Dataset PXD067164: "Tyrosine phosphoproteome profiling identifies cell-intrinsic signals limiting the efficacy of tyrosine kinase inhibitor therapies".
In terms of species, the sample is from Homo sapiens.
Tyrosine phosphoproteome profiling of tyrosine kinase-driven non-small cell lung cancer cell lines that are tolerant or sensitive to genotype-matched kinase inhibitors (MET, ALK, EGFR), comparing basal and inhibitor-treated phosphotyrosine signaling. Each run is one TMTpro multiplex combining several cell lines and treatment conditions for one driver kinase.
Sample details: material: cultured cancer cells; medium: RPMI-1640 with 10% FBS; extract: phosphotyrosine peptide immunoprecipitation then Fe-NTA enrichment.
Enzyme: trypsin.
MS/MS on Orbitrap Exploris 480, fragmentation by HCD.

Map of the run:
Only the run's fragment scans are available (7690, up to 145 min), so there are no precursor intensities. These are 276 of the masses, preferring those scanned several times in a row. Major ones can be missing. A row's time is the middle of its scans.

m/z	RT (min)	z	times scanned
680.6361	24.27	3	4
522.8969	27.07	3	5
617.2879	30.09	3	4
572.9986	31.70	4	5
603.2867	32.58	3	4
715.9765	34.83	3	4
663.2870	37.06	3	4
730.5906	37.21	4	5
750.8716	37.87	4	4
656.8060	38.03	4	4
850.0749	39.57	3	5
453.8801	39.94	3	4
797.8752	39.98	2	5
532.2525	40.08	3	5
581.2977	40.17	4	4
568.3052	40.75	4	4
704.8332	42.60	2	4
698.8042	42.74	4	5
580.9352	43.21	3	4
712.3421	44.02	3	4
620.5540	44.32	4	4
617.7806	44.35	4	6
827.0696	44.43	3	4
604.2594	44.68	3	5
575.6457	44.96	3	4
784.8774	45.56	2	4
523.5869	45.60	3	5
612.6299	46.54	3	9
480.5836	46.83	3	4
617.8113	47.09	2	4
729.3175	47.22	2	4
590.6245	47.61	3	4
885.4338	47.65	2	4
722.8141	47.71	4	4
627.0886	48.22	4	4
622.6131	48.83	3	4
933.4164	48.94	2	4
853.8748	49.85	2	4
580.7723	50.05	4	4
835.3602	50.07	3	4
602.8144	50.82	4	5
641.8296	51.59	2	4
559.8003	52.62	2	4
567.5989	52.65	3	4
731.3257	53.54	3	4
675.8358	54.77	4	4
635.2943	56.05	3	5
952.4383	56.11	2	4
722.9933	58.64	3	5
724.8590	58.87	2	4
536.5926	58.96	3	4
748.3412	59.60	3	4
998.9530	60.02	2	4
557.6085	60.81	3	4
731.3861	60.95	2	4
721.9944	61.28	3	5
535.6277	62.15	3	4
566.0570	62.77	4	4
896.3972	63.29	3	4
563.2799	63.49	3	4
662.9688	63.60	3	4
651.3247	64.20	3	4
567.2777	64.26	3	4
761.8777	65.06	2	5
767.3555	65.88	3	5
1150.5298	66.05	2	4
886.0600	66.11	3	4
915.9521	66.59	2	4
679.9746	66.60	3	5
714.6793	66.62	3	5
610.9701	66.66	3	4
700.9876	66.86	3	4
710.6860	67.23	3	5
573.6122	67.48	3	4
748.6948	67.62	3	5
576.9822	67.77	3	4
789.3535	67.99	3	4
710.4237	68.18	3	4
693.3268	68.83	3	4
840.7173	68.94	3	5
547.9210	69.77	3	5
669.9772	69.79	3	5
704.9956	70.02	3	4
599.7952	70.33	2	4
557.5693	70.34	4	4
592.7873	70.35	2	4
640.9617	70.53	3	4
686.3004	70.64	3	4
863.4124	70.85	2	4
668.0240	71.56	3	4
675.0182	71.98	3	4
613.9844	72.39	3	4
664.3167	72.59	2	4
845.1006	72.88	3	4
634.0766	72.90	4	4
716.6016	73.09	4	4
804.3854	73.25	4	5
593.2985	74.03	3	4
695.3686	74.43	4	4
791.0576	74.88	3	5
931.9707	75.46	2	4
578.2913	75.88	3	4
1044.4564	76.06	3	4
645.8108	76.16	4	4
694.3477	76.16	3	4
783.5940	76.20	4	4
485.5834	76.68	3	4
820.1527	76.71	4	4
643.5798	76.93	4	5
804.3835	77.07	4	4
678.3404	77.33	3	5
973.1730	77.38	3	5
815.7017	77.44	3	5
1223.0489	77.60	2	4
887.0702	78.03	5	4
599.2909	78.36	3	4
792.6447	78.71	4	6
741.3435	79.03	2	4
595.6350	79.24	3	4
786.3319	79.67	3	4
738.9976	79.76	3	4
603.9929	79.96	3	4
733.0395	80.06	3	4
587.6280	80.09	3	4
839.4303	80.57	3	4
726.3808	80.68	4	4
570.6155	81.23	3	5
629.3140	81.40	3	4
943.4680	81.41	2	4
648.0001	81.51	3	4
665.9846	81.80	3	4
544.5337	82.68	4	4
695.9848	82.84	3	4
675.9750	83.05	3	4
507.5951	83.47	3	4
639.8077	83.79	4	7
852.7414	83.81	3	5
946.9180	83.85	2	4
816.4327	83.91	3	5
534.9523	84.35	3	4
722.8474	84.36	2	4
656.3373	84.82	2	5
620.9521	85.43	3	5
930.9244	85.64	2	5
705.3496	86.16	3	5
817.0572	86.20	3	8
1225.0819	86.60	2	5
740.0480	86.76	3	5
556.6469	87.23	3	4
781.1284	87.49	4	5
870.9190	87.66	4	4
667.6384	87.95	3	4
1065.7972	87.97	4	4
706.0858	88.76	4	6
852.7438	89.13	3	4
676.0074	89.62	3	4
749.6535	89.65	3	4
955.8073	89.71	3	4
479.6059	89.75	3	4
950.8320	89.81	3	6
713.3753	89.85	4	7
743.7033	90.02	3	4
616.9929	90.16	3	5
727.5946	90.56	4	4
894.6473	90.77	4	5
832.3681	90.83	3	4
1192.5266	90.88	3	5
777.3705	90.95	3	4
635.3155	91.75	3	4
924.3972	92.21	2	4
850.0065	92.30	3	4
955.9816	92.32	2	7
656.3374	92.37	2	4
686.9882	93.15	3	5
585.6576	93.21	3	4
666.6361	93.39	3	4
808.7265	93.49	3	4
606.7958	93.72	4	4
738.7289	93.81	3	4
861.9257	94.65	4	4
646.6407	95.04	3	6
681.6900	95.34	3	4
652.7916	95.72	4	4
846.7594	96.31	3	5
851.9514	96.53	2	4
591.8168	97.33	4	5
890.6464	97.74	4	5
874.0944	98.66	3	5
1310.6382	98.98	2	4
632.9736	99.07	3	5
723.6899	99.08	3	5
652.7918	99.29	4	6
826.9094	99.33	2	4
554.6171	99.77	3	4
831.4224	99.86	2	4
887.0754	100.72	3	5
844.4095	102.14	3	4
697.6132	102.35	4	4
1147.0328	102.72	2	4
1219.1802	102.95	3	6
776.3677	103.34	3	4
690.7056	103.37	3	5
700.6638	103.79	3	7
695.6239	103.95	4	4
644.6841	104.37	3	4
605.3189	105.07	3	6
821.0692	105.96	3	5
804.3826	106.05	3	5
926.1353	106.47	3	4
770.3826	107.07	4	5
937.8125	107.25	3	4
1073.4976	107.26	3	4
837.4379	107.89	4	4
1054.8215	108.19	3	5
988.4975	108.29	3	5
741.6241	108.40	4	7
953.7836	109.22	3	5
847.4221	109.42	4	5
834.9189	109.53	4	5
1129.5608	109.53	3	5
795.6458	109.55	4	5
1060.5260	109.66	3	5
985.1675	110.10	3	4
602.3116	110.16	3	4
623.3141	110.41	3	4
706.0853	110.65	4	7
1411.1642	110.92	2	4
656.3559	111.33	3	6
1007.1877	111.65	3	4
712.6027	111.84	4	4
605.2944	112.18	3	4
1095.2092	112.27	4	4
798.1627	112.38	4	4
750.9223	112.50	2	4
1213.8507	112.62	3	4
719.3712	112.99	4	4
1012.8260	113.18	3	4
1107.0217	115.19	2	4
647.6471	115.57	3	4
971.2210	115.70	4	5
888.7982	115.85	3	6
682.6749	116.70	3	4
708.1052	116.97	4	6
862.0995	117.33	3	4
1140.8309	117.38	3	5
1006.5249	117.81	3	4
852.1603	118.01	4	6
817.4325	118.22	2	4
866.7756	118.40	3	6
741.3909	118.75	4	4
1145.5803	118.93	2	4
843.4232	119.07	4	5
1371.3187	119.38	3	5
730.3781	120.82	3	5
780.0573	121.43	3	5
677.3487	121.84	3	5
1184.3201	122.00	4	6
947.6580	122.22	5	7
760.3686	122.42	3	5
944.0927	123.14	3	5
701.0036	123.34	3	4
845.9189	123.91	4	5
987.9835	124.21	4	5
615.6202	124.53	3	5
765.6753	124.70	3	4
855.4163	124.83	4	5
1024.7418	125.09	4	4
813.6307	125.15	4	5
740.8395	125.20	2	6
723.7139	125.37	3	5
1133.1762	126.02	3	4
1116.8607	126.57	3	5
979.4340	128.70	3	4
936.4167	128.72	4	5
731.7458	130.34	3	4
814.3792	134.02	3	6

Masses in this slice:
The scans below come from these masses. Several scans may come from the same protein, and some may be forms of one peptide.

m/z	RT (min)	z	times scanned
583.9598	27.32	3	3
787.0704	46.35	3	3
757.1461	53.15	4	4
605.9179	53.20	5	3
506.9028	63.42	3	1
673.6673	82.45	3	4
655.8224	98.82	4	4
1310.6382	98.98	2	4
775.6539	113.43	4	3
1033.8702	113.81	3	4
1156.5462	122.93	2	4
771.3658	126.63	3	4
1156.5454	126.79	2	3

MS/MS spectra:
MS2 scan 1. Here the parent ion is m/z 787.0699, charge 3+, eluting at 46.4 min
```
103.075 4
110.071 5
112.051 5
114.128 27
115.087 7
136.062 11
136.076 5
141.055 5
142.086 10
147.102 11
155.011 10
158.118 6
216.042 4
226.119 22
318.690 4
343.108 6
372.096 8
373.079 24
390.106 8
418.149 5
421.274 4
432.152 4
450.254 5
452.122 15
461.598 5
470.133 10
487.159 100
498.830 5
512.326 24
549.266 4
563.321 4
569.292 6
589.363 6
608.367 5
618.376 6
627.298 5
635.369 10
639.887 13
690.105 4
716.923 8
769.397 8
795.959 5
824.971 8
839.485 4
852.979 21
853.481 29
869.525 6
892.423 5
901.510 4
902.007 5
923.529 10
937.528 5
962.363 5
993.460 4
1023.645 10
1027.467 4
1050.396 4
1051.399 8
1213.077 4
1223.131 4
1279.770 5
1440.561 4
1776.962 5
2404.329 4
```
Peak labels:
m/z 136.076: Imm-Y
m/z 216.042: Imm-Y(ph)
m/z 226.119: internal-GPA
m/z 372.096: y2-H2O
m/z 373.079: y2-NH3
m/z 390.106: y2
m/z 470.133: y3-NH3
m/z 487.159: y3
m/z 512.326: b4++
m/z 589.363: b6++
m/z 639.887: b7++
m/z 716.923: b9++
m/z 795.959: b11++
m/z 852.979: b13++
m/z 853.481: b13++ 13C
m/z 901.510: b14++
m/z 902.007: b14++ 13C
m/z 1023.645: b4
Possible peptides:
* (+304.21)-SQAK(+304.21)PGTPGGTGGPAPQY(+79.97) (confidence 0.99)
From: Ephrin type-B receptor 4 (EPHB4, P54760)

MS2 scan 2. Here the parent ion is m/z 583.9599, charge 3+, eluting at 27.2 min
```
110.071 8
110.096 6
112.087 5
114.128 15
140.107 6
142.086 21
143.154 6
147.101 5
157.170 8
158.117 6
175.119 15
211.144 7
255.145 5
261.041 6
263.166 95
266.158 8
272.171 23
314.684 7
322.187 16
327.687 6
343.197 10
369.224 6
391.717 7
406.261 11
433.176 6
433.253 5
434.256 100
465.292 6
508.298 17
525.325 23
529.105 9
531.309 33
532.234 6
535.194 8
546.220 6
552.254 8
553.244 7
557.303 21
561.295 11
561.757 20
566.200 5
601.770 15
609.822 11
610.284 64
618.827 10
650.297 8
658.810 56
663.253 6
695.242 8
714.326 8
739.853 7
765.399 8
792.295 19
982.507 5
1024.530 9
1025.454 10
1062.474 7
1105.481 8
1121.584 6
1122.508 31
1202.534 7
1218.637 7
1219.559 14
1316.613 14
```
Peak labels:
m/z 112.087: Imm-R-NH3
m/z 175.119: y1
m/z 255.145: y2-NH3
m/z 263.166: y4++
m/z 272.171: y2
m/z 327.687: y5++
m/z 391.717: y6++
m/z 406.261: a1
m/z 434.256: b1
m/z 508.298: y4-NH3
m/z 525.325: y4
m/z 531.309: b2
m/z 535.194: internal-PPPY(+79.97)
m/z 553.244: y8-NH3++
m/z 561.757: y8++
m/z 566.200: internal-PPY(+79.97)Q
m/z 601.770: y9-NH3++
m/z 610.284: y9++
m/z 650.297: y10-NH3++
m/z 658.810: y10++
m/z 663.253: internal-PPPY(+79.97)Q
m/z 695.242: internal-PPY(+79.97)QE
m/z 739.853: b9++
m/z 765.399: y6-NH3
m/z 792.295: internal-PPPY(+79.97)QE
m/z 1025.454: y7
m/z 1105.481: y8-NH3
m/z 1122.508: y8
m/z 1202.534: y9-NH3
m/z 1219.559: y9
m/z 1316.613: y10
Possible peptides:
* (+304.21)-EPPPY(+79.97)QEPRPR (confidence 0.99)
From: Epithelial discoidin domain-containing receptor 1 (DDR1, Q08345)

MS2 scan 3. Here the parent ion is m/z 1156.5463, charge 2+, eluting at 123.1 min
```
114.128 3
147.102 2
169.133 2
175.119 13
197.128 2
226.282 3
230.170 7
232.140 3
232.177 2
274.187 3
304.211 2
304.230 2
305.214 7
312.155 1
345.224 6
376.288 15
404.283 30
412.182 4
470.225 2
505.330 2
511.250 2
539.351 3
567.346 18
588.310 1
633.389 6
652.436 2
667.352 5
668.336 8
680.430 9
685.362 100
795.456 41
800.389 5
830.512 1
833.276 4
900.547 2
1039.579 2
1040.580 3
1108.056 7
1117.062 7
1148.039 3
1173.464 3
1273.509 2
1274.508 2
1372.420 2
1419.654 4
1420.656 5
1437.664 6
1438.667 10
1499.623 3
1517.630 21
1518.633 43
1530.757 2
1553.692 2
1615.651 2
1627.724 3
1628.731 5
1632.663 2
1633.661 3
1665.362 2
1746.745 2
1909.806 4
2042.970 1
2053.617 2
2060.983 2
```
Peak labels:
m/z 175.119: y1
m/z 274.187: y2
m/z 305.214: cleaved tag
m/z 345.224: y3
m/z 376.288: a1
m/z 404.283: b1
m/z 412.182: internal-PNEA
m/z 511.250: internal-PNEAV
m/z 539.351: a2
m/z 567.346: b2
m/z 588.310: y5
m/z 652.436: a3
m/z 667.352: y6-H2O
m/z 668.336: y6-NH3
m/z 680.430: b3
m/z 685.362: y6
m/z 795.456: b4
m/z 800.389: y7
m/z 833.276: internal-PFTY(+79.97)ED
m/z 1039.579: b6
m/z 1148.039: precursor-NH3++
m/z 1273.509: y10
m/z 1274.508: y10 13C
m/z 1499.623: y12-H2O
m/z 1517.630: y12
m/z 1627.724: b10
m/z 1628.731: b10 13C
m/z 1632.663: y13
m/z 1633.661: y13 13C
Possible peptides:
* (+304.21)-VYIDPFTY(+79.97)EDPNEAVR (confidence 0.75)
* (+304.21)-VYIDPFT(+79.97)YEDPNEAVR (confidence 0.20)
These differ only in where the modification sits.
From: Ephrin type-B receptor 4 (EPHB4, P54760) (or a close relative)

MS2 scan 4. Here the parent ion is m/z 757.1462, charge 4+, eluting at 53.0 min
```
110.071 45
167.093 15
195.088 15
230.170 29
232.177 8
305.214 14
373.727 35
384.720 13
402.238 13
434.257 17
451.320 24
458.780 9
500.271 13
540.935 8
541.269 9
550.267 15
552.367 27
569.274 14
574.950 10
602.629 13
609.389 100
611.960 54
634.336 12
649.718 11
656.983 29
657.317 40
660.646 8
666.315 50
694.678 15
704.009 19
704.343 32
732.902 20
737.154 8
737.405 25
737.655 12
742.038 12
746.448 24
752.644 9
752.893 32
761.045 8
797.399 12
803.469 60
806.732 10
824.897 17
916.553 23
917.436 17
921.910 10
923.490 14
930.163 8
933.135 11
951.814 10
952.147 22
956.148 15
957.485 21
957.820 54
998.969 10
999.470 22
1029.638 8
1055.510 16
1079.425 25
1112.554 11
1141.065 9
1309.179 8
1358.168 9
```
Peak labels:
m/z 110.071: Imm-H
m/z 167.093: internal-HG-CO
m/z 195.088: internal-HG
m/z 305.214: cleaved tag
m/z 373.727: y4++
m/z 402.238: y5++
m/z 434.257: b1
m/z 451.320: y1
m/z 458.780: y6++
m/z 550.267: b8+++
m/z 552.367: y2
m/z 569.274: b9+++
m/z 609.389: y3
m/z 611.960: b10+++
m/z 634.336: b3
m/z 649.718: y12+++
m/z 666.315: b11+++
m/z 704.009: b12+++
m/z 704.343: b12+++ 13C
m/z 746.448: y4
m/z 752.644: precursor-H2O++++
m/z 752.893: precursor-NH3++++
m/z 803.469: y5
m/z 824.897: b8++
m/z 916.553: y6
m/z 917.436: b10++
m/z 998.969: b11++
m/z 999.470: b11++ 13C
m/z 1029.638: y7
m/z 1055.510: b12++
m/z 1079.425: b6
Possible peptides:
* (+304.21)-EAEY(+79.97)SDK(+304.21)HGQYLIGHGTK(+304.21) (confidence 0.90)
From: Ephrin type-B receptor 4 (EPHB4, P54760)

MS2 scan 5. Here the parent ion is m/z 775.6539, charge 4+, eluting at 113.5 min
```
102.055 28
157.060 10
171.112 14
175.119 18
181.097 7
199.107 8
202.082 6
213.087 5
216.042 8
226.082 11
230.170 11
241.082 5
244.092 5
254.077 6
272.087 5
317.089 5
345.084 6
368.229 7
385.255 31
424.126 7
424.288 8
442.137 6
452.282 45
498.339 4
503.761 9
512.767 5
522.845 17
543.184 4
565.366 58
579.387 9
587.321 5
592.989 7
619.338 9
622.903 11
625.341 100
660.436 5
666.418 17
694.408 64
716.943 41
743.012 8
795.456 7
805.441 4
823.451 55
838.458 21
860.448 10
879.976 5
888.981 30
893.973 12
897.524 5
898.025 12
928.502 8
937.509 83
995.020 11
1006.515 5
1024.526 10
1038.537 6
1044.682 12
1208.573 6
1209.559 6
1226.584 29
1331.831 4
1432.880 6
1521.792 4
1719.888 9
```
Peak labels:
m/z 102.055: Imm-E
m/z 171.112: internal-LG
m/z 175.119: y1
m/z 181.097: internal-PT-H2O
m/z 199.107: internal-PT
m/z 202.082: internal-NS
m/z 213.087: internal-DP
m/z 216.042: Imm-Y(ph)
m/z 226.082: internal-EN-H2O
m/z 244.092: internal-EN
m/z 317.089: internal-TY(+79.97)-CO
m/z 345.084: internal-TY(+79.97)
m/z 368.229: y3-NH3
m/z 385.255: y3
m/z 424.126: internal-PTY(+79.97)-H2O
m/z 424.288: a1
m/z 442.137: internal-PTY(+79.97)
m/z 452.282: b1
m/z 498.339: y4
m/z 522.845: y7++
m/z 543.184: internal-PTY(+79.97)T
m/z 565.366: b2
m/z 579.387: y8++
m/z 592.989: y13+++
m/z 622.903: y9++
m/z 625.341: y14+++
m/z 660.436: internal-LGGK(+304.21)
m/z 666.418: y10++
m/z 694.408: b3
m/z 716.943: y11++
m/z 795.456: a4
m/z 805.441: b4-H2O
m/z 823.451: b4
m/z 838.458: y12++
m/z 879.976: y13-H2O++
m/z 888.981: y13++
m/z 928.502: y14-H2O++
m/z 995.020: y15++
m/z 1006.515: b6-H2O
m/z 1024.526: b6
m/z 1038.537: y16++
m/z 1044.682: y7
m/z 1208.573: b8-H2O
m/z 1209.559: b8-NH3
m/z 1226.584: b8
m/z 1331.831: y10
m/z 1432.880: y11
Possible peptides:
* (+304.21)-FLEENSSDPTY(+79.97)TSSLGGK(+304.21)IPIR (confidence 0.98)
From: Ephrin type-B receptor 4 (EPHB4, P54760)

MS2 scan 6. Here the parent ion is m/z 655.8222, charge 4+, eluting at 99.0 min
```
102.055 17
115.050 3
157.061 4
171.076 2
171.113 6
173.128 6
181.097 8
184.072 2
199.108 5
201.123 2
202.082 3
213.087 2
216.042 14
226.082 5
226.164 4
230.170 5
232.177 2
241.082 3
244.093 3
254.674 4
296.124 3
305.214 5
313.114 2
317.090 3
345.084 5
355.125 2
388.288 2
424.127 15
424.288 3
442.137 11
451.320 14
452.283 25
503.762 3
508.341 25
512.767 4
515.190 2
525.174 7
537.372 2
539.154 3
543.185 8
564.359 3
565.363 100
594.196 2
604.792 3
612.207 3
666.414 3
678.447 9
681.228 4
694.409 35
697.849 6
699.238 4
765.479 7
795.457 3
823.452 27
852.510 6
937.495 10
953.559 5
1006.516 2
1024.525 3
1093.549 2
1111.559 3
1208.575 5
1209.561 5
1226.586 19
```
Relative to scan 5, the neutral mass is about 479.33 Da lighter. The peaks in common include that scan's b1, b2, b3, b4, b6 and b8. Moved by the same mass: scan 5's y10 to 852.510 (y6 here), y11 to 953.559 (y7 here).
Peak labels:
m/z 102.055: Imm-E
m/z 115.050: internal-GG
m/z 171.113: internal-LG
m/z 173.128: internal-SL-CO
m/z 181.097: internal-PT-H2O
m/z 184.072: internal-NS-H2O
m/z 199.108: internal-PT
m/z 201.123: internal-SL
m/z 202.082: internal-NS
m/z 213.087: internal-DP
m/z 216.042: Imm-Y(ph)
m/z 226.082: internal-EN-H2O
m/z 226.164: y1++
m/z 244.093: internal-EN
m/z 254.674: y2++
m/z 305.214: cleaved tag
m/z 317.090: internal-TY(+79.97)-CO
m/z 345.084: internal-TY(+79.97)
m/z 424.127: internal-PTY(+79.97)-H2O
m/z 424.288: a1
m/z 442.137: internal-PTY(+79.97)
m/z 451.320: y1
m/z 452.283: b1
m/z 508.341: y2
m/z 537.372: a2
m/z 543.185: internal-PTY(+79.97)T
m/z 565.363: b2
m/z 666.414: a3
m/z 678.447: y4
m/z 694.409: b3
m/z 697.849: y10++
m/z 765.479: y5
m/z 795.457: a4
m/z 823.452: b4
m/z 852.510: y6
m/z 937.495: b5
m/z 953.559: y7
m/z 1006.516: b6-H2O
m/z 1024.525: b6
m/z 1093.549: b7-H2O
m/z 1111.559: b7
m/z 1208.575: b8-H2O
m/z 1209.561: b8-NH3
m/z 1226.586: b8
Possible peptides:
* (+304.21)-FLEENSSDPTY(+79.97)TSSLGGK(+304.21) (confidence 0.70)
* (+304.21)-FLEENSSDPT(+79.97)YTSSLGGK(+304.21) (confidence 0.30)
These differ only in where the modification sits.
From: Ephrin type-B receptor 4 (EPHB4, P54760)

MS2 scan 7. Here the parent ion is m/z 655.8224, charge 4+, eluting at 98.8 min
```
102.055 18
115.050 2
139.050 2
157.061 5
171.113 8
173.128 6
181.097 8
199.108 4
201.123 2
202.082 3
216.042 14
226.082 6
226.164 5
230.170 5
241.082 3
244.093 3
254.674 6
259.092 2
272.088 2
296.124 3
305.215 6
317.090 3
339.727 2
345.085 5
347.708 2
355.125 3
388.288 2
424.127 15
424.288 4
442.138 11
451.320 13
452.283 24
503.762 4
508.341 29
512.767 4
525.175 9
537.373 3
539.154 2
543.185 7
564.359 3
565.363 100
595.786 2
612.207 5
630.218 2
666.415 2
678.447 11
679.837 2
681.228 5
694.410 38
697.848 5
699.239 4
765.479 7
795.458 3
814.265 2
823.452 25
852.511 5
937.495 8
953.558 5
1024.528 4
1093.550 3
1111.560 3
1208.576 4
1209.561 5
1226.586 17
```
Relative to scan 5, the neutral mass is about 479.33 Da lighter. The peaks in common include scan 5's b1, b2, b3, b4, b6 and b8. Shifted by that mass, divided by the ion's charge: that scan's y8++ to 339.727 (y4++ here), y10 to 852.511 (y6 here), y11 to 953.558 (y7 here).
Peak labels:
m/z 102.055: Imm-E
m/z 115.050: internal-GG
m/z 171.113: internal-LG
m/z 173.128: internal-SL-CO
m/z 181.097: internal-PT-H2O
m/z 199.108: internal-PT
m/z 201.123: internal-SL
m/z 202.082: internal-NS
m/z 216.042: Imm-Y(ph)
m/z 226.082: internal-EN-H2O
m/z 226.164: y1++
m/z 241.082: internal-EE-H2O
m/z 244.093: internal-EN
m/z 254.674: y2++
m/z 259.092: internal-EE
m/z 305.215: cleaved tag
m/z 317.090: internal-TY(+79.97)-CO
m/z 339.727: y4++
m/z 345.085: internal-TY(+79.97)
m/z 424.127: internal-PTY(+79.97)-H2O
m/z 424.288: a1
m/z 442.138: internal-PTY(+79.97)
m/z 451.320: y1
m/z 452.283: b1
m/z 508.341: y2
m/z 537.373: a2
m/z 543.185: internal-PTY(+79.97)T
m/z 565.363: b2
m/z 630.218: internal-PTY(+79.97)TS
m/z 666.415: a3
m/z 678.447: y4
m/z 694.410: b3
m/z 697.848: y10++
m/z 765.479: y5
m/z 795.458: a4
m/z 823.452: b4
m/z 852.511: y6
m/z 937.495: b5
m/z 953.558: y7
m/z 1024.528: b6
m/z 1093.550: b7-H2O
m/z 1111.560: b7
m/z 1208.576: b8-H2O
m/z 1209.561: b8-NH3
m/z 1226.586: b8
Possible peptides:
* (+304.21)-FLEENSSDPTY(+79.97)TSSLGGK(+304.21) (confidence 0.70)
* (+304.21)-FLEENSSDPT(+79.97)YTSSLGGK(+304.21) (confidence 0.30)
These differ only in where the modification sits.
From: Ephrin type-B receptor 4 (EPHB4, P54760)

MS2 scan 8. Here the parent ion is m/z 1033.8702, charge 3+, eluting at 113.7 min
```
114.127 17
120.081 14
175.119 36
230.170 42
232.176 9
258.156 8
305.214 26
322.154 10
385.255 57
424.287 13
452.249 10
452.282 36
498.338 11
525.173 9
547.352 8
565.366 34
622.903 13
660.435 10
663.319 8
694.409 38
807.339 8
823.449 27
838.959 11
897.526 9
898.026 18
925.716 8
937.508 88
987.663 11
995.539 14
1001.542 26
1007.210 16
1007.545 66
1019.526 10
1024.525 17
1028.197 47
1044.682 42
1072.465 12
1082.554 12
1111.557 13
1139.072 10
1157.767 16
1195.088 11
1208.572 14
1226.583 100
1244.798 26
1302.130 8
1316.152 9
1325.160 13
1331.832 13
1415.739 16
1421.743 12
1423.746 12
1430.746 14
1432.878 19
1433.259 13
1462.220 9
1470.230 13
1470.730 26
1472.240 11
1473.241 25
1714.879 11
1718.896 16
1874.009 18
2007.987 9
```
The same neutral mass as scan 5, in a different charge state and at about the same time. Recurring here: scan 5's b8, y1, y3, y4, y7, y9++, y10 and y11.
Peak labels:
m/z 120.081: Imm-F
m/z 175.119: y1
m/z 305.214: cleaved tag
m/z 385.255: y3
m/z 424.287: a1
m/z 452.282: b1
m/z 498.338: y4
m/z 547.352: b2-H2O
m/z 565.366: b2
m/z 622.903: y9++
m/z 660.435: internal-LGGK(+304.21)
m/z 694.409: b3
m/z 823.449: b4
m/z 987.663: y6
m/z 1024.525: b6
m/z 1028.197: precursor-NH3+++
m/z 1044.682: y7
m/z 1111.557: b7
m/z 1139.072: y18++
m/z 1157.767: y8
m/z 1195.088: y19-NH3++
m/z 1208.572: b8-H2O
m/z 1226.583: b8
m/z 1244.798: y9
m/z 1316.152: y21-NH3++
m/z 1331.832: y10
m/z 1432.878: y11
m/z 1874.009: y14
Possible peptides:
* (+304.21)-FLEENSSDPTY(+79.97)TSSLGGK(+304.21)IPIR (confidence 0.90)
* (+304.21)-FLEENSSDPT(+79.97)YTSSLGGK(+304.21)IPIR (confidence 0.05)
These differ only in where the modification sits.
From: Ephrin type-B receptor 4 (EPHB4, P54760)

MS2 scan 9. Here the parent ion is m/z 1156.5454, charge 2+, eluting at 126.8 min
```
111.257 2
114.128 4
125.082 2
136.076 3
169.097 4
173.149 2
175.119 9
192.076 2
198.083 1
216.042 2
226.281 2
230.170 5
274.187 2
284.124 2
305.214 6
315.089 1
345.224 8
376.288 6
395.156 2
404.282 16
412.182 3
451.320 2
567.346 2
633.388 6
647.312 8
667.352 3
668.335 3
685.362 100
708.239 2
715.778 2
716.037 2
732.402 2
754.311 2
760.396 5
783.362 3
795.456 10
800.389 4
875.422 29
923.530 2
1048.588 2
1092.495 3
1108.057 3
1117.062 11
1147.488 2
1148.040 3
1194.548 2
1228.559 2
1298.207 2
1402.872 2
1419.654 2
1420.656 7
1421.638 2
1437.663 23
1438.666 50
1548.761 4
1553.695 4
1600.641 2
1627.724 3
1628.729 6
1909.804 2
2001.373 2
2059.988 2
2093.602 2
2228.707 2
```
Peak labels:
m/z 136.076: Imm-Y
m/z 175.119: y1
m/z 216.042: Imm-Y(ph)
m/z 274.187: y2
m/z 305.214: cleaved tag
m/z 345.224: y3
m/z 376.288: a1
m/z 404.282: b1
m/z 412.182: internal-PNEA
m/z 647.312: b2
m/z 667.352: y6-H2O
m/z 668.335: y6-NH3
m/z 685.362: y6
m/z 732.402: a3
m/z 760.396: b3
m/z 783.362: y7-NH3
m/z 800.389: y7
m/z 875.422: b4
m/z 1092.495: y9
m/z 1419.654: y12-H2O
m/z 1437.663: y12
m/z 1627.724: b10
Possible peptides:
* (+304.21)-VY(+79.97)IDPFTYEDPNEAVR (confidence 0.99)
From: Ephrin type-B receptor 4 (EPHB4, P54760) (or a close relative)

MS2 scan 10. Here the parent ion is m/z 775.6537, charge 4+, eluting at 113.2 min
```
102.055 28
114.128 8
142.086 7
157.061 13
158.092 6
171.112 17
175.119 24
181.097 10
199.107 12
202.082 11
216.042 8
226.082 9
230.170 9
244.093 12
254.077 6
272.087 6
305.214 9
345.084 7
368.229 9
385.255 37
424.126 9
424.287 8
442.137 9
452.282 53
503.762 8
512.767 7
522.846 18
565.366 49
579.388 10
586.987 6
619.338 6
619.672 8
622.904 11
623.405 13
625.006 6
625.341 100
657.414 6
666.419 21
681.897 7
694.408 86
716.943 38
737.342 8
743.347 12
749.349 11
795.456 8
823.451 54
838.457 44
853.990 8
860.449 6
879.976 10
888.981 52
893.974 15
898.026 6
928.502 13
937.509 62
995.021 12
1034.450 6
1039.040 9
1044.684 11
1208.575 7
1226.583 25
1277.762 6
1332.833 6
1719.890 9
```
The same precursor as scan 5 and at about the same time. Recurring here: that scan's y8++, y9++, y10++, y11++, y12++, y13++, y14+++ and y15++.
Peak labels:
m/z 102.055: Imm-E
m/z 158.092: y1-NH3
m/z 171.112: internal-LG
m/z 175.119: y1
m/z 181.097: internal-PT-H2O
m/z 199.107: internal-PT
m/z 202.082: internal-NS
m/z 216.042: Imm-Y(ph)
m/z 226.082: internal-EN-H2O
m/z 244.093: internal-EN
m/z 305.214: cleaved tag
m/z 345.084: internal-TY(+79.97)
m/z 368.229: y3-NH3
m/z 385.255: y3
m/z 424.126: internal-PTY(+79.97)-H2O
m/z 424.287: a1
m/z 442.137: internal-PTY(+79.97)
m/z 452.282: b1
m/z 522.846: y7++
m/z 565.366: b2
m/z 579.388: y8++
m/z 622.904: y9++
m/z 623.405: y9++ 13C
m/z 625.341: y14+++
m/z 657.414: y10-H2O++
m/z 666.419: y10++
m/z 694.408: b3
m/z 716.943: y11++
m/z 795.456: a4
m/z 823.451: b4
m/z 838.457: y12++
m/z 879.976: y13-H2O++
m/z 888.981: y13++
m/z 928.502: y14-H2O++
m/z 995.021: y15++
m/z 1044.684: y7
m/z 1208.575: b8-H2O
m/z 1226.583: b8
Possible peptides:
* (+304.21)-FLEENSSDPTY(+79.97)TSSLGGK(+304.21)IPIR (confidence 0.98)
From: Ephrin type-B receptor 4 (EPHB4, P54760)

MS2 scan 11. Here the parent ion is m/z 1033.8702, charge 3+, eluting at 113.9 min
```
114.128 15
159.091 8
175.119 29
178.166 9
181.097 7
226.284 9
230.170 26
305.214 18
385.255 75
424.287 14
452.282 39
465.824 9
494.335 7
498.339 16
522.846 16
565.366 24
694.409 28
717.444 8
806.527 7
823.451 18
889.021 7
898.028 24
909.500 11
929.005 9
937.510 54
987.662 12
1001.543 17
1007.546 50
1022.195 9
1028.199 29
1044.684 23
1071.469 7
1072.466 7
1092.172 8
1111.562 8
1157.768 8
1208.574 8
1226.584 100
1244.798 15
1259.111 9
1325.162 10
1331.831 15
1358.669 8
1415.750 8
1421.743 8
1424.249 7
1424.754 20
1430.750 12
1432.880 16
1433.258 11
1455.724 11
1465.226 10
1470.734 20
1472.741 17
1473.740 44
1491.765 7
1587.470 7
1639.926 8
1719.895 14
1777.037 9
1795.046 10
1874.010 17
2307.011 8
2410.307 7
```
Same precursor as scan 8 and at about the same time. Recurring here: that scan's y4, y6, y7, y8, y9, y10, y11 and y14.
Peak labels:
m/z 175.119: y1
m/z 305.214: cleaved tag
m/z 385.255: y3
m/z 424.287: a1
m/z 452.282: b1
m/z 465.824: y5++
m/z 494.335: y6++
m/z 498.339: y4
m/z 522.846: y7++
m/z 565.366: b2
m/z 694.409: b3
m/z 823.451: b4
m/z 987.662: y6
m/z 1028.199: precursor-NH3+++
m/z 1044.684: y7
m/z 1111.562: b7
m/z 1157.768: y8
m/z 1208.574: b8-H2O
m/z 1226.584: b8
m/z 1244.798: y9
m/z 1259.111: y20-H2O++
m/z 1331.831: y10
m/z 1432.880: y11
m/z 1874.010: y14
Possible peptides:
* (+304.21)-FLEENSSDPTY(+79.97)TSSLGGK(+304.21)IPIR (confidence 0.90)
* (+304.21)-FLEENSSDPT(+79.97)YTSSLGGK(+304.21)IPIR (confidence 0.10)
These differ only in where the modification sits.
From: Ephrin type-B receptor 4 (EPHB4, P54760)

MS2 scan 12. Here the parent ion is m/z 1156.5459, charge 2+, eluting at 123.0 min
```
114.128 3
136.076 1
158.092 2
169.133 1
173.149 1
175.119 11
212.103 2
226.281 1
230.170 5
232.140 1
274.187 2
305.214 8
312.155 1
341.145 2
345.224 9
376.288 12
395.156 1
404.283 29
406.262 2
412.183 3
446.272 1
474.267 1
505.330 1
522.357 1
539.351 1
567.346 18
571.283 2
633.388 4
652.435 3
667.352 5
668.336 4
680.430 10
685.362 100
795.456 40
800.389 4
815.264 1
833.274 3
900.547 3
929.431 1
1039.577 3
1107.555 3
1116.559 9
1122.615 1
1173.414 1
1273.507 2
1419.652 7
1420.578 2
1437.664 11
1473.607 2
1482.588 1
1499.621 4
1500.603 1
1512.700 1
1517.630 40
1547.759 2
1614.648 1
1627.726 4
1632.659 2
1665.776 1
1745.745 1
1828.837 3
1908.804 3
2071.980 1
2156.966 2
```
Same precursor as scan 9, but 4 min earlier. A modification may sit on another residue here, which would move the fragments between the two sites. Shared peaks include that scan's b1, b10, y1, y2, y3, y6 and y7.
Peak labels:
m/z 136.076: Imm-Y
m/z 158.092: y1-NH3
m/z 175.119: y1
m/z 212.103: internal-PN
m/z 274.187: y2
m/z 305.214: cleaved tag
m/z 341.145: internal-PNE
m/z 345.224: y3
m/z 376.288: a1
m/z 404.283: b1
m/z 412.183: internal-PNEA
m/z 474.267: y4
m/z 539.351: a2
m/z 567.346: b2
m/z 571.283: y5-NH3
m/z 652.435: a3
m/z 667.352: y6-H2O
m/z 668.336: y6-NH3
m/z 680.430: b3
m/z 685.362: y6
m/z 795.456: b4
m/z 800.389: y7
m/z 833.274: internal-PFTY(+79.97)ED
m/z 929.431: y8
m/z 1039.577: b6
m/z 1107.555: precursor-H3PO4++
m/z 1122.615: b7-H2O
m/z 1273.507: y10
m/z 1420.578: y11
m/z 1499.621: y12-H2O
m/z 1500.603: y12-NH3
m/z 1512.700: b9
m/z 1517.630: y12
m/z 1614.648: y13-H2O
m/z 1627.726: b10
m/z 1632.659: y13
m/z 1745.745: y14
m/z 1908.804: y15
Possible peptides:
* (+304.21)-VYIDPFTY(+79.97)EDPNEAVR (confidence 0.99)
From: Ephrin type-B receptor 4 (EPHB4, P54760) (or a close relative)

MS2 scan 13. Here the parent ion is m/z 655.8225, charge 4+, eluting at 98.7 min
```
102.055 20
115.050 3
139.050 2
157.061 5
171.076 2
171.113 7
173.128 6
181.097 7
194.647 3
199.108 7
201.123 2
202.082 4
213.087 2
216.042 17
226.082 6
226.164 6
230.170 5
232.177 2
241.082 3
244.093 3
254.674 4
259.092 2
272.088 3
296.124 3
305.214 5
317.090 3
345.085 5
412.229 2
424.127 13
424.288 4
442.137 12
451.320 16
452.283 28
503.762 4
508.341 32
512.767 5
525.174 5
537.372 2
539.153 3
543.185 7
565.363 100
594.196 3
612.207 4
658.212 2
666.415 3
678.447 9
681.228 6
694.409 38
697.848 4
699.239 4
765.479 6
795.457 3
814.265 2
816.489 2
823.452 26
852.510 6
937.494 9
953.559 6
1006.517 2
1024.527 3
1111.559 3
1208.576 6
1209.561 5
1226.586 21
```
Relative to scan 10, this peptide measures about 479.32 Da lighter. Shared peaks include scan 10's b1, b2, b3, b4 and b8.
Peak labels:
m/z 102.055: Imm-E
m/z 115.050: internal-GG
m/z 171.113: internal-LG
m/z 173.128: internal-SL-CO
m/z 181.097: internal-PT-H2O
m/z 199.108: internal-PT
m/z 201.123: internal-SL
m/z 202.082: internal-NS
m/z 213.087: internal-DP
m/z 216.042: Imm-Y(ph)
m/z 226.082: internal-EN-H2O
m/z 226.164: y1++
m/z 241.082: internal-EE-H2O
m/z 244.093: internal-EN
m/z 254.674: y2++
m/z 259.092: internal-EE
m/z 305.214: cleaved tag
m/z 317.090: internal-TY(+79.97)-CO
m/z 345.085: internal-TY(+79.97)
m/z 424.127: internal-PTY(+79.97)-H2O
m/z 424.288: a1
m/z 442.137: internal-PTY(+79.97)
m/z 451.320: y1
m/z 452.283: b1
m/z 508.341: y2
m/z 537.372: a2
m/z 543.185: internal-PTY(+79.97)T
m/z 565.363: b2
m/z 666.415: a3
m/z 678.447: y4
m/z 694.409: b3
m/z 697.848: y10++
m/z 765.479: y5
m/z 795.457: a4
m/z 823.452: b4
m/z 852.510: y6
m/z 937.494: b5
m/z 953.559: y7
m/z 1006.517: b6-H2O
m/z 1024.527: b6
m/z 1111.559: b7
m/z 1208.576: b8-H2O
m/z 1209.561: b8-NH3
m/z 1226.586: b8
Possible peptides:
* (+304.21)-FLEENSSDPTY(+79.97)TSSLGGK(+304.21) (confidence 0.65)
* (+304.21)-FLEENSSDPT(+79.97)YTSSLGGK(+304.21) (confidence 0.30)
These differ only in where the modification sits.
From: Ephrin type-B receptor 4 (EPHB4, P54760)

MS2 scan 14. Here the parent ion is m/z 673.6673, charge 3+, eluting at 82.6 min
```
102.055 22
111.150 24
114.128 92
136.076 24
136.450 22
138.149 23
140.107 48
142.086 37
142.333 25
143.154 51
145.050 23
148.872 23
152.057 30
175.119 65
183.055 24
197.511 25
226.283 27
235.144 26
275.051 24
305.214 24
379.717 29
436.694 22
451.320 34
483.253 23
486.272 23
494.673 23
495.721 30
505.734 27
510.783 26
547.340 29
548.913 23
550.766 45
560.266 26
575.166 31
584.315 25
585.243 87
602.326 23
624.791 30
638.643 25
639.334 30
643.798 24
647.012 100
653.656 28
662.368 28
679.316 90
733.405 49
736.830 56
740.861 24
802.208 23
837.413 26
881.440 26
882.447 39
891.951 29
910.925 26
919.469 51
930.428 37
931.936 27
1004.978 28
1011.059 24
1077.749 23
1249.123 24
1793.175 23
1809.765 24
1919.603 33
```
Peak labels:
m/z 102.055: Imm-E
m/z 136.076: Imm-Y
m/z 175.119: y1
m/z 305.214: cleaved tag
m/z 379.717: y6++
m/z 547.340: b2
m/z 550.766: y8++
m/z 584.315: y5-H2O
m/z 602.326: y5
m/z 643.798: y10++
m/z 662.368: b3
m/z 679.316: y11++
m/z 733.405: b4
m/z 736.830: y12++
m/z 919.469: b6
Possible peptides:
* (+304.21)-LEDAADVY(+79.97)RGLQER (confidence 0.99)
From: N-alpha-acetyltransferase 15, NatA auxiliary subunit (NAA15, Q9BXJ9)

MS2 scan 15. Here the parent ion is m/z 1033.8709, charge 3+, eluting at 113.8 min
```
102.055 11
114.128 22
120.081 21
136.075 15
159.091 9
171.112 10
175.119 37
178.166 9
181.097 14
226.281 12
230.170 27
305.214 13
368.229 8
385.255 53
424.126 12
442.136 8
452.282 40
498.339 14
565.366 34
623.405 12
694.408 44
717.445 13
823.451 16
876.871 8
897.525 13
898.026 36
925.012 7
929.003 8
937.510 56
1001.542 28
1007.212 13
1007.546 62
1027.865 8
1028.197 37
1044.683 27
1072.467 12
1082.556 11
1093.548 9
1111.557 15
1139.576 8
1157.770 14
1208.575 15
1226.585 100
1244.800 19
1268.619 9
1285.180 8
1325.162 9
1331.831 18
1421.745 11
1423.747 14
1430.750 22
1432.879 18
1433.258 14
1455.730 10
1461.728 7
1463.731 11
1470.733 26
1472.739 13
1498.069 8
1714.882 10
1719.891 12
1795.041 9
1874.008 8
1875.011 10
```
The same precursor as scan 8 and at about the same time. Recurring here: scan 8's y3, y4, y7, y8, y9, y10, y11 and y14.
Peak labels:
m/z 102.055: Imm-E
m/z 120.081: Imm-F
m/z 136.075: Imm-Y
m/z 171.112: internal-LG
m/z 175.119: y1
m/z 305.214: cleaved tag
m/z 368.229: y3-NH3
m/z 385.255: y3
m/z 424.126: internal-PTY(+79.97)-H2O
m/z 442.136: internal-PTY(+79.97)
m/z 452.282: b1
m/z 498.339: y4
m/z 565.366: b2
m/z 694.408: b3
m/z 823.451: b4
m/z 929.003: y14-NH3++
m/z 1027.865: precursor-H2O+++
m/z 1028.197: precursor-NH3+++
m/z 1044.683: y7
m/z 1093.548: b7-H2O
m/z 1111.557: b7
m/z 1157.770: y8
m/z 1208.575: b8-H2O
m/z 1226.585: b8
m/z 1244.800: y9
m/z 1331.831: y10
m/z 1432.879: y11
m/z 1874.008: y14
m/z 1875.011: y14 13C
Possible peptides:
* (+304.21)-FLEENSSDPTY(+79.97)TSSLGGK(+304.21)IPIR (confidence 0.80)
* (+304.21)-FLEENSSDPT(+79.97)YTSSLGGK(+304.21)IPIR (confidence 0.20)
These differ only in where the modification sits.
From: Ephrin type-B receptor 4 (EPHB4, P54760)

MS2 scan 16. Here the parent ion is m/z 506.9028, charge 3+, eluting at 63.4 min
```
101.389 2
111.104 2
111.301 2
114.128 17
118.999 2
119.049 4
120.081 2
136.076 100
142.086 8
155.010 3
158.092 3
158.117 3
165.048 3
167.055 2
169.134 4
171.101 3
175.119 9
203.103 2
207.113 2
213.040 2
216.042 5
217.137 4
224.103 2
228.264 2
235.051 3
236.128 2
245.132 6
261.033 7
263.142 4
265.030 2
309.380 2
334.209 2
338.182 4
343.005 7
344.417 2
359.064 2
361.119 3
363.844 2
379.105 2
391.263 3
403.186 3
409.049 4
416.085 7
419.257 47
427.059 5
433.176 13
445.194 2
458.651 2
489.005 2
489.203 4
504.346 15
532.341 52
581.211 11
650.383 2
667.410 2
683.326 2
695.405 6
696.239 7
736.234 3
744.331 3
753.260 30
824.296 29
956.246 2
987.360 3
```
Peak labels:
m/z 136.076: Imm-Y
m/z 158.092: y1-NH3
m/z 175.119: y1
m/z 216.042: Imm-Y(ph)
m/z 338.182: y2
m/z 359.064: internal-DY(+79.97)
m/z 391.263: a1
m/z 416.085: internal-GDY(+79.97)
m/z 419.257: b1
m/z 504.346: a2
m/z 532.341: b2
m/z 581.211: y3
m/z 667.410: a3
m/z 695.405: b3
m/z 696.239: y4
m/z 736.234: y5-NH3
m/z 753.260: y5
m/z 824.296: y6
m/z 987.360: y7
Possible peptides:
* (+304.21)-NLYAGDY(+79.97)YR (confidence 0.95)
From: Epithelial discoidin domain-containing receptor 1 (DDR1, Q08345)

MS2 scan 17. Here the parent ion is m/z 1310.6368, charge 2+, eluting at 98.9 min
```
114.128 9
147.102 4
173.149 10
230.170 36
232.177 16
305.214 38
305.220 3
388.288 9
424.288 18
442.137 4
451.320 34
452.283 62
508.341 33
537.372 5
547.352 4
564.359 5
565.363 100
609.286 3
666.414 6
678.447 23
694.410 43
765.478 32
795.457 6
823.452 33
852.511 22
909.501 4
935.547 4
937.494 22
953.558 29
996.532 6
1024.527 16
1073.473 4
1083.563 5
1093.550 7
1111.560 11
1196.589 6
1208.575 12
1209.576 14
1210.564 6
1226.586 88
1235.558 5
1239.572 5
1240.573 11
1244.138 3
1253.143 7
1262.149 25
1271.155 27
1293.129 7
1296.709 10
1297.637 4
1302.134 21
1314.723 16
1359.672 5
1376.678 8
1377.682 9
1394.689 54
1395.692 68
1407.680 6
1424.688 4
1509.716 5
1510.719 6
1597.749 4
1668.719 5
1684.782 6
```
Against scan 10, the neutral mass is about 479.33 Da lighter. Shared peaks include scan 10's b1, b2, b3, b4 and b8.
Peak labels:
m/z 305.214: cleaved tag
m/z 424.288: a1
m/z 442.137: internal-PTY(+79.97)
m/z 451.320: y1
m/z 452.283: b1
m/z 508.341: y2
m/z 537.372: a2
m/z 547.352: b2-H2O
m/z 565.363: b2
m/z 666.414: a3
m/z 678.447: y4
m/z 694.410: b3
m/z 765.478: y5
m/z 795.457: a4
m/z 823.452: b4
m/z 852.511: y6
m/z 909.501: a5
m/z 935.547: y7-H2O
m/z 937.494: b5
m/z 953.558: y7
m/z 996.532: a6
m/z 1024.527: b6
m/z 1083.563: a7
m/z 1093.550: b7-H2O
m/z 1111.560: b7
m/z 1196.589: y8
m/z 1208.575: b8-H2O
m/z 1209.576: b8-H2O 13C
m/z 1226.586: b8
m/z 1297.637: y9
m/z 1302.134: precursor-NH3++
m/z 1376.678: y10-H2O
m/z 1377.682: y10-H2O 13C
m/z 1394.689: y10
m/z 1395.692: y10 13C
m/z 1424.688: b10
m/z 1509.716: y11
m/z 1510.719: y11 13C
Possible peptides:
* (+304.21)-FLEENSSDPTY(+79.97)TSSLGGK(+304.21) (confidence 0.99)
From: Ephrin type-B receptor 4 (EPHB4, P54760)

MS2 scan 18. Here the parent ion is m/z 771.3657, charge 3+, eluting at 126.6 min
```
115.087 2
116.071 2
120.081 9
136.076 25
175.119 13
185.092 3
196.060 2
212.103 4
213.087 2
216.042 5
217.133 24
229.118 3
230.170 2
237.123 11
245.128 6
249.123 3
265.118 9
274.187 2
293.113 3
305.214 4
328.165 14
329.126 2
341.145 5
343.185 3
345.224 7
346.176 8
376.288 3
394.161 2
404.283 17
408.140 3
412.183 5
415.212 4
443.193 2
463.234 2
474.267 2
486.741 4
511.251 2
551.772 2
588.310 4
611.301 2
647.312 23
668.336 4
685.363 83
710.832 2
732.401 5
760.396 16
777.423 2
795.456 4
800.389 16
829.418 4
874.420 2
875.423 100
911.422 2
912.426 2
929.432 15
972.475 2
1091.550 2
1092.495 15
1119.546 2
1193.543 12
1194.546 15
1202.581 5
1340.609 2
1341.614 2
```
The same neutral mass as scan 9, at another charge and at about the same time. Recurring here: that scan's b3, b4, y1, y2, y3, y6, y7 and y9.
Peak labels:
m/z 120.081: Imm-F
m/z 136.076: Imm-Y
m/z 175.119: y1
m/z 185.092: internal-DP-CO
m/z 212.103: internal-PN
m/z 213.087: internal-DP
m/z 216.042: Imm-Y(ph)
m/z 217.133: internal-PF-CO
m/z 229.118: internal-ID
m/z 237.123: internal-TY-CO
m/z 245.128: internal-PF
m/z 249.123: internal-FT
m/z 265.118: internal-TY
m/z 274.187: y2
m/z 293.113: internal-YE
m/z 305.214: cleaved tag
m/z 328.165: internal-PFT-H2O
m/z 341.145: internal-PNE
m/z 343.185: y6++
m/z 345.224: y3
m/z 346.176: internal-PFT
m/z 376.288: a1
m/z 394.161: internal-TYE
m/z 404.283: b1
m/z 408.140: internal-YED
m/z 412.183: internal-PNEA
m/z 474.267: y4
m/z 511.251: internal-PNEAV
m/z 588.310: y5
m/z 647.312: b2
m/z 668.336: y6-NH3
m/z 685.363: y6
m/z 732.401: a3
m/z 760.396: b3
m/z 800.389: y7
m/z 875.423: b4
m/z 911.422: y8-H2O
m/z 912.426: y8-H2O 13C
m/z 929.432: y8
m/z 972.475: b5
m/z 1091.550: a6
m/z 1092.495: y9
m/z 1119.546: b6
m/z 1193.543: y10
m/z 1194.546: y10 13C
m/z 1202.581: b7-H2O
m/z 1340.609: y11
m/z 1341.614: y11 13C
Possible peptides:
* (+304.21)-VY(+79.97)IDPFTYEDPNEAVR (confidence 0.99)
From: Ephrin type-B receptor 4 (EPHB4, P54760) (or a close relative)

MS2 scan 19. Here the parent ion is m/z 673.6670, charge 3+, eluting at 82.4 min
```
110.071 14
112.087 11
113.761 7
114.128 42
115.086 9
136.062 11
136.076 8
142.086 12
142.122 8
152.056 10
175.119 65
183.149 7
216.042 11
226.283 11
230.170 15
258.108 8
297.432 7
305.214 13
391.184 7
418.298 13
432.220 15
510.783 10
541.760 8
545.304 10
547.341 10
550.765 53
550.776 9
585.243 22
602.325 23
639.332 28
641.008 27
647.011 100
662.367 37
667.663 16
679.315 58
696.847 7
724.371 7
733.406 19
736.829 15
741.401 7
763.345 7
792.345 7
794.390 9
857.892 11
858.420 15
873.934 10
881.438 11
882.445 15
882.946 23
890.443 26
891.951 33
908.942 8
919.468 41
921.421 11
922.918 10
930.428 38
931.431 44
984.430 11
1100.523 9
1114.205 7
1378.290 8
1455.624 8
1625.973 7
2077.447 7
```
The same precursor as scan 14 and at about the same time. Shared peaks include scan 14's b3, b4, b6, y1, y5, y8++, y11++ and y12++.
Peak labels:
m/z 112.087: Imm-R-NH3
m/z 136.076: Imm-Y
m/z 175.119: y1
m/z 216.042: Imm-Y(ph)
m/z 258.108: internal-QE
m/z 305.214: cleaved tag
m/z 418.298: b1
m/z 432.220: y3
m/z 541.760: y8-H2O++
m/z 545.304: y4
m/z 547.341: b2
m/z 550.765: y8++
m/z 602.325: y5
m/z 641.008: precursor-H3PO4+++
m/z 662.367: b3
m/z 667.663: precursor-H2O+++
m/z 679.315: y11++
m/z 733.406: b4
m/z 736.829: y12++
m/z 741.401: y6-NH3
m/z 792.345: y13-H2O++
m/z 794.390: b11++
m/z 858.420: b12++
m/z 919.468: b6
m/z 984.430: y7-NH3
m/z 1100.523: y8
m/z 1455.624: y12-NH3
Possible peptides:
* (+304.21)-LEDAADVY(+79.97)RGLQER (confidence 0.99)
From: N-alpha-acetyltransferase 15, NatA auxiliary subunit (NAA15, Q9BXJ9)

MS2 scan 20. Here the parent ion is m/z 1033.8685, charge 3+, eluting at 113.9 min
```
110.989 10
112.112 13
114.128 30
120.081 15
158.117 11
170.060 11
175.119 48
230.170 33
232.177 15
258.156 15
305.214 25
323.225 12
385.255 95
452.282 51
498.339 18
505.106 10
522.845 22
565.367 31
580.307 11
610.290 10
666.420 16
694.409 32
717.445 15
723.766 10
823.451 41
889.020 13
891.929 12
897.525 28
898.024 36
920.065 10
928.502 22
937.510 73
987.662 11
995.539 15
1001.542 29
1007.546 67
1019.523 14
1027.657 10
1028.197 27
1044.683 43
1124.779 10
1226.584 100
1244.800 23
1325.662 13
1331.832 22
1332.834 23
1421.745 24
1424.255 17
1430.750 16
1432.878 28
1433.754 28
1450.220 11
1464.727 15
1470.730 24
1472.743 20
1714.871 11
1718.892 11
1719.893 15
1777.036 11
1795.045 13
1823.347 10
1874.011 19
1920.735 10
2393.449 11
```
The same neutral mass as scan 10, at another charge. Recurring here: scan 10's b3, b4, b8, y1, y3, y7, y7++ and y10++.
Peak labels:
m/z 120.081: Imm-F
m/z 175.119: y1
m/z 305.214: cleaved tag
m/z 385.255: y3
m/z 452.282: b1
m/z 498.339: y4
m/z 522.845: y7++
m/z 565.367: b2
m/z 666.420: y10++
m/z 694.409: b3
m/z 823.451: b4
m/z 928.502: y14-H2O++
m/z 987.662: y6
m/z 1027.657: y7-NH3
m/z 1028.197: precursor-NH3+++
m/z 1044.683: y7
m/z 1226.584: b8
m/z 1244.800: y9
m/z 1331.832: y10
m/z 1332.834: y10 13C
m/z 1432.878: y11
m/z 1874.011: y14
Possible peptides:
* (+304.21)-FLEENSSDPTY(+79.97)TSSLGGK(+304.21)IPIR (confidence 0.80)
* (+304.21)-FLEENSSDPT(+79.97)YTSSLGGK(+304.21)IPIR (confidence 0.10)
These differ only in where the modification sits.
From: Ephrin type-B receptor 4 (EPHB4, P54760)

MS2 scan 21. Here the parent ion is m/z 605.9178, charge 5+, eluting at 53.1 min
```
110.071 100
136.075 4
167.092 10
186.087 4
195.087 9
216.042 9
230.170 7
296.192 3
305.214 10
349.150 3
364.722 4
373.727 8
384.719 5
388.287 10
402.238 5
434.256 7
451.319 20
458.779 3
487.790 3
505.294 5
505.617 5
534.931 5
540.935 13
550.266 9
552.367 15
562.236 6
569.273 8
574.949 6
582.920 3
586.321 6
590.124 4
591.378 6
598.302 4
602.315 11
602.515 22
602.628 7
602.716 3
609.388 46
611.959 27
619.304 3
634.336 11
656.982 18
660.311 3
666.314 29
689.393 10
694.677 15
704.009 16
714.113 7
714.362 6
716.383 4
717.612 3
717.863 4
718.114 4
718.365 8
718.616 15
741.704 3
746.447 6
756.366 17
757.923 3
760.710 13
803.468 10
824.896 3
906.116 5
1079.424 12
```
The same neutral mass as scan 4, in a different charge state and at about the same time. Shared peaks include scan 4's y1, y2, y3, y4, y4++, y5, y5++ and y6++.
Peak labels:
m/z 110.071: Imm-H
m/z 136.075: Imm-Y
m/z 167.092: internal-HG-CO
m/z 186.087: internal-GQ
m/z 195.087: internal-HG
m/z 216.042: Imm-Y(ph)
m/z 296.192: y3-H2O++
m/z 305.214: cleaved tag
m/z 349.150: internal-GQY
m/z 364.722: y4-H2O++
m/z 373.727: y4++
m/z 402.238: y5++
m/z 434.256: b1
m/z 451.319: y1
m/z 458.779: y6++
m/z 505.294: b2
m/z 505.617: y11+++
m/z 550.266: b8+++
m/z 552.367: y2
m/z 569.273: b9+++
m/z 586.321: precursor-H3PO4^5
m/z 591.378: y3-H2O
m/z 602.315: precursor-H2O^5
m/z 602.515: precursor-NH3^5
m/z 602.716: precursor-NH3^5 13C
m/z 609.388: y3
m/z 611.959: b10+++
m/z 634.336: b3
m/z 666.314: b11+++
m/z 689.393: y10++
m/z 704.009: b12+++
m/z 741.704: b13+++
m/z 746.447: y4
m/z 756.366: b7++
m/z 757.923: y11++
m/z 760.710: b14+++
m/z 803.468: y5
m/z 824.896: b8++
m/z 1079.424: b6
Possible peptides:
* (+304.21)-EAEY(+79.97)SDK(+304.21)HGQYLIGHGTK(+304.21) (confidence 0.98)
From: Ephrin type-B receptor 4 (EPHB4, P54760)

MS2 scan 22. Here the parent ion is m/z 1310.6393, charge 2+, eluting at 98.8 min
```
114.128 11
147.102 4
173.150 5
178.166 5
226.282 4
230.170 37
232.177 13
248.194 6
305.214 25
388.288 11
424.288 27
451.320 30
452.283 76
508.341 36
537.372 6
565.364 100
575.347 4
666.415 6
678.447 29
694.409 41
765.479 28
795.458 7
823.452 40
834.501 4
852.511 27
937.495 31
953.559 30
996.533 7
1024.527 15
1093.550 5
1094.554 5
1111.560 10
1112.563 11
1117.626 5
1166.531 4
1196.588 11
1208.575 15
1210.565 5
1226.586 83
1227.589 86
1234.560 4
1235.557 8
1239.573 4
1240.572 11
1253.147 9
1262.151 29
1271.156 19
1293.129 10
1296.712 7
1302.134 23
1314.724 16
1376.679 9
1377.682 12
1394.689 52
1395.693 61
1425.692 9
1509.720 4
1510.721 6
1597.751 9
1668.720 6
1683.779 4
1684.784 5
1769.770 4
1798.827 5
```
Same precursor as scan 17 and at about the same time. Shared peaks include scan 17's y2, y4, y5, y6, y7, y8, y10 and y11.
Peak labels:
m/z 305.214: cleaved tag
m/z 424.288: a1
m/z 451.320: y1
m/z 452.283: b1
m/z 508.341: y2
m/z 537.372: a2
m/z 565.364: b2
m/z 666.415: a3
m/z 678.447: y4
m/z 694.409: b3
m/z 765.479: y5
m/z 795.458: a4
m/z 823.452: b4
m/z 834.501: y6-H2O
m/z 852.511: y6
m/z 937.495: b5
m/z 953.559: y7
m/z 996.533: a6
m/z 1024.527: b6
m/z 1093.550: b7-H2O
m/z 1094.554: b7-H2O 13C
m/z 1111.560: b7
m/z 1112.563: b7 13C
m/z 1196.588: y8
m/z 1208.575: b8-H2O
m/z 1226.586: b8
m/z 1227.589: b8 13C
m/z 1302.134: precursor-NH3++
m/z 1376.679: y10-H2O
m/z 1377.682: y10-H2O 13C
m/z 1394.689: y10
m/z 1395.693: y10 13C
m/z 1509.720: y11
m/z 1510.721: y11 13C
m/z 1683.779: y13
m/z 1684.784: y13 13C
Possible peptides:
* (+304.21)-FLEENSSDPTY(+79.97)TSSLGGK(+304.21) (confidence 0.98)
From: Ephrin type-B receptor 4 (EPHB4, P54760)

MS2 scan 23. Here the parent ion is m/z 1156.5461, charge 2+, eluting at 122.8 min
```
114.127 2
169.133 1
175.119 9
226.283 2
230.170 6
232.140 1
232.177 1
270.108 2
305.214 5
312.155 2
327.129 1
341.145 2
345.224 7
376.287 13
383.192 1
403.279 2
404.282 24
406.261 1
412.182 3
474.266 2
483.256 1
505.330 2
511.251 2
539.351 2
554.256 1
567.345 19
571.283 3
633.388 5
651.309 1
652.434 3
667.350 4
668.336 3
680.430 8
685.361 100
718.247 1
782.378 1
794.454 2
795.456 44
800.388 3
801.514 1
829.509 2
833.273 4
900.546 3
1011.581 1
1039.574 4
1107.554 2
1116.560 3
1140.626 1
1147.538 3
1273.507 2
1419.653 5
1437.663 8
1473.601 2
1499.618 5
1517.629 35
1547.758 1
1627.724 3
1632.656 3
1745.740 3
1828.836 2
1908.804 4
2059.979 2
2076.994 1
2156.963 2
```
The same precursor as scan 12 and at about the same time. Recurring here: scan 12's y4, y6, y7, y10, y12, y13, y14 and y15.
Peak labels:
m/z 175.119: y1
m/z 305.214: cleaved tag
m/z 327.129: internal-DPN
m/z 341.145: internal-PNE
m/z 345.224: y3
m/z 376.287: a1
m/z 404.282: b1
m/z 412.182: internal-PNEA
m/z 474.266: y4
m/z 511.251: internal-PNEAV
m/z 539.351: a2
m/z 567.345: b2
m/z 571.283: y5-NH3
m/z 652.434: a3
m/z 667.350: y6-H2O
m/z 668.336: y6-NH3
m/z 680.430: b3
m/z 685.361: y6
m/z 718.247: internal-PFTY(+79.97)E
m/z 782.378: y7-H2O
m/z 795.456: b4
m/z 800.388: y7
m/z 833.273: internal-PFTY(+79.97)ED
m/z 1011.581: a6
m/z 1039.574: b6
m/z 1107.554: precursor-H3PO4++
m/z 1140.626: b7
m/z 1147.538: precursor-H2O++
m/z 1273.507: y10
m/z 1499.618: y12-H2O
m/z 1517.629: y12
m/z 1627.724: b10
m/z 1632.656: y13
m/z 1745.740: y14
m/z 1908.804: y15
Possible peptides:
* (+304.21)-VYIDPFTY(+79.97)EDPNEAVR (confidence 0.99)
From: Ephrin type-B receptor 4 (EPHB4, P54760) (or a close relative)

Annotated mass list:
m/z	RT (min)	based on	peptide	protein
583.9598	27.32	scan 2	(+304.21)-EPPPY(+79.97)QEPRPR	DDR1
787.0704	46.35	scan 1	(+304.21)-SQAK(+304.21)PGTPGGTGGPAPQY(+79.97)	EPHB4
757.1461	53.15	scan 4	(+304.21)-EAEY(+79.97)SDK(+304.21)HGQYLIGHGTK(+304.21)	EPHB4
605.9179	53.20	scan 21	(+304.21)-EAEY(+79.97)SDK(+304.21)HGQYLIGHGTK(+304.21)	EPHB4
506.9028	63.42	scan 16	(+304.21)-NLYAGDY(+79.97)YR	DDR1
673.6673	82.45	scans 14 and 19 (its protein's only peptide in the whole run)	(+304.21)-LEDAADVY(+79.97)RGLQER	NAA15 (rests on one peptide)
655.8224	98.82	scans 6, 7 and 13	(+304.21)-FLEENSSDPTY(+79.97)TSSLGGK(+304.21) (site uncertain)	EPHB4
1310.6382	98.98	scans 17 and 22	(+304.21)-FLEENSSDPTY(+79.97)TSSLGGK(+304.21)	EPHB4
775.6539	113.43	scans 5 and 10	(+304.21)-FLEENSSDPTY(+79.97)TSSLGGK(+304.21)IPIR	EPHB4
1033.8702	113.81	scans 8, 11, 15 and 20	(+304.21)-FLEENSSDPTY(+79.97)TSSLGGK(+304.21)IPIR (site uncertain)	EPHB4
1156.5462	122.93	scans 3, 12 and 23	(+304.21)-VYIDPFTY(+79.97)EDPNEAVR	EPHB4 (or a close relative)
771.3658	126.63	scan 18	(+304.21)-VY(+79.97)IDPFTYEDPNEAVR	EPHB4 (or a close relative)
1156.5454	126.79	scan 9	(+304.21)-VY(+79.97)IDPFTYEDPNEAVR	EPHB4 (or a close relative)

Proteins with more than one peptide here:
- Scans 1, 3, 4, 5, 6, 7, 8, 9, 10, 11, 12, 13, 15, 17, 18, 20, 21, 22 and 23: 5 peptides of Ephrin type-B receptor 4 (EPHB4, P54760). These scans cover residues 571-604, 764-785 and 970-987 of its 987 residues. 1 of the peptides could also come from a close relative.
- Scans 2 and 16: 2 peptides of Epithelial discoidin domain-containing receptor 1 (DDR1, Q08345). These scans cover residues 480-490 and 790-798 of its 913 residues.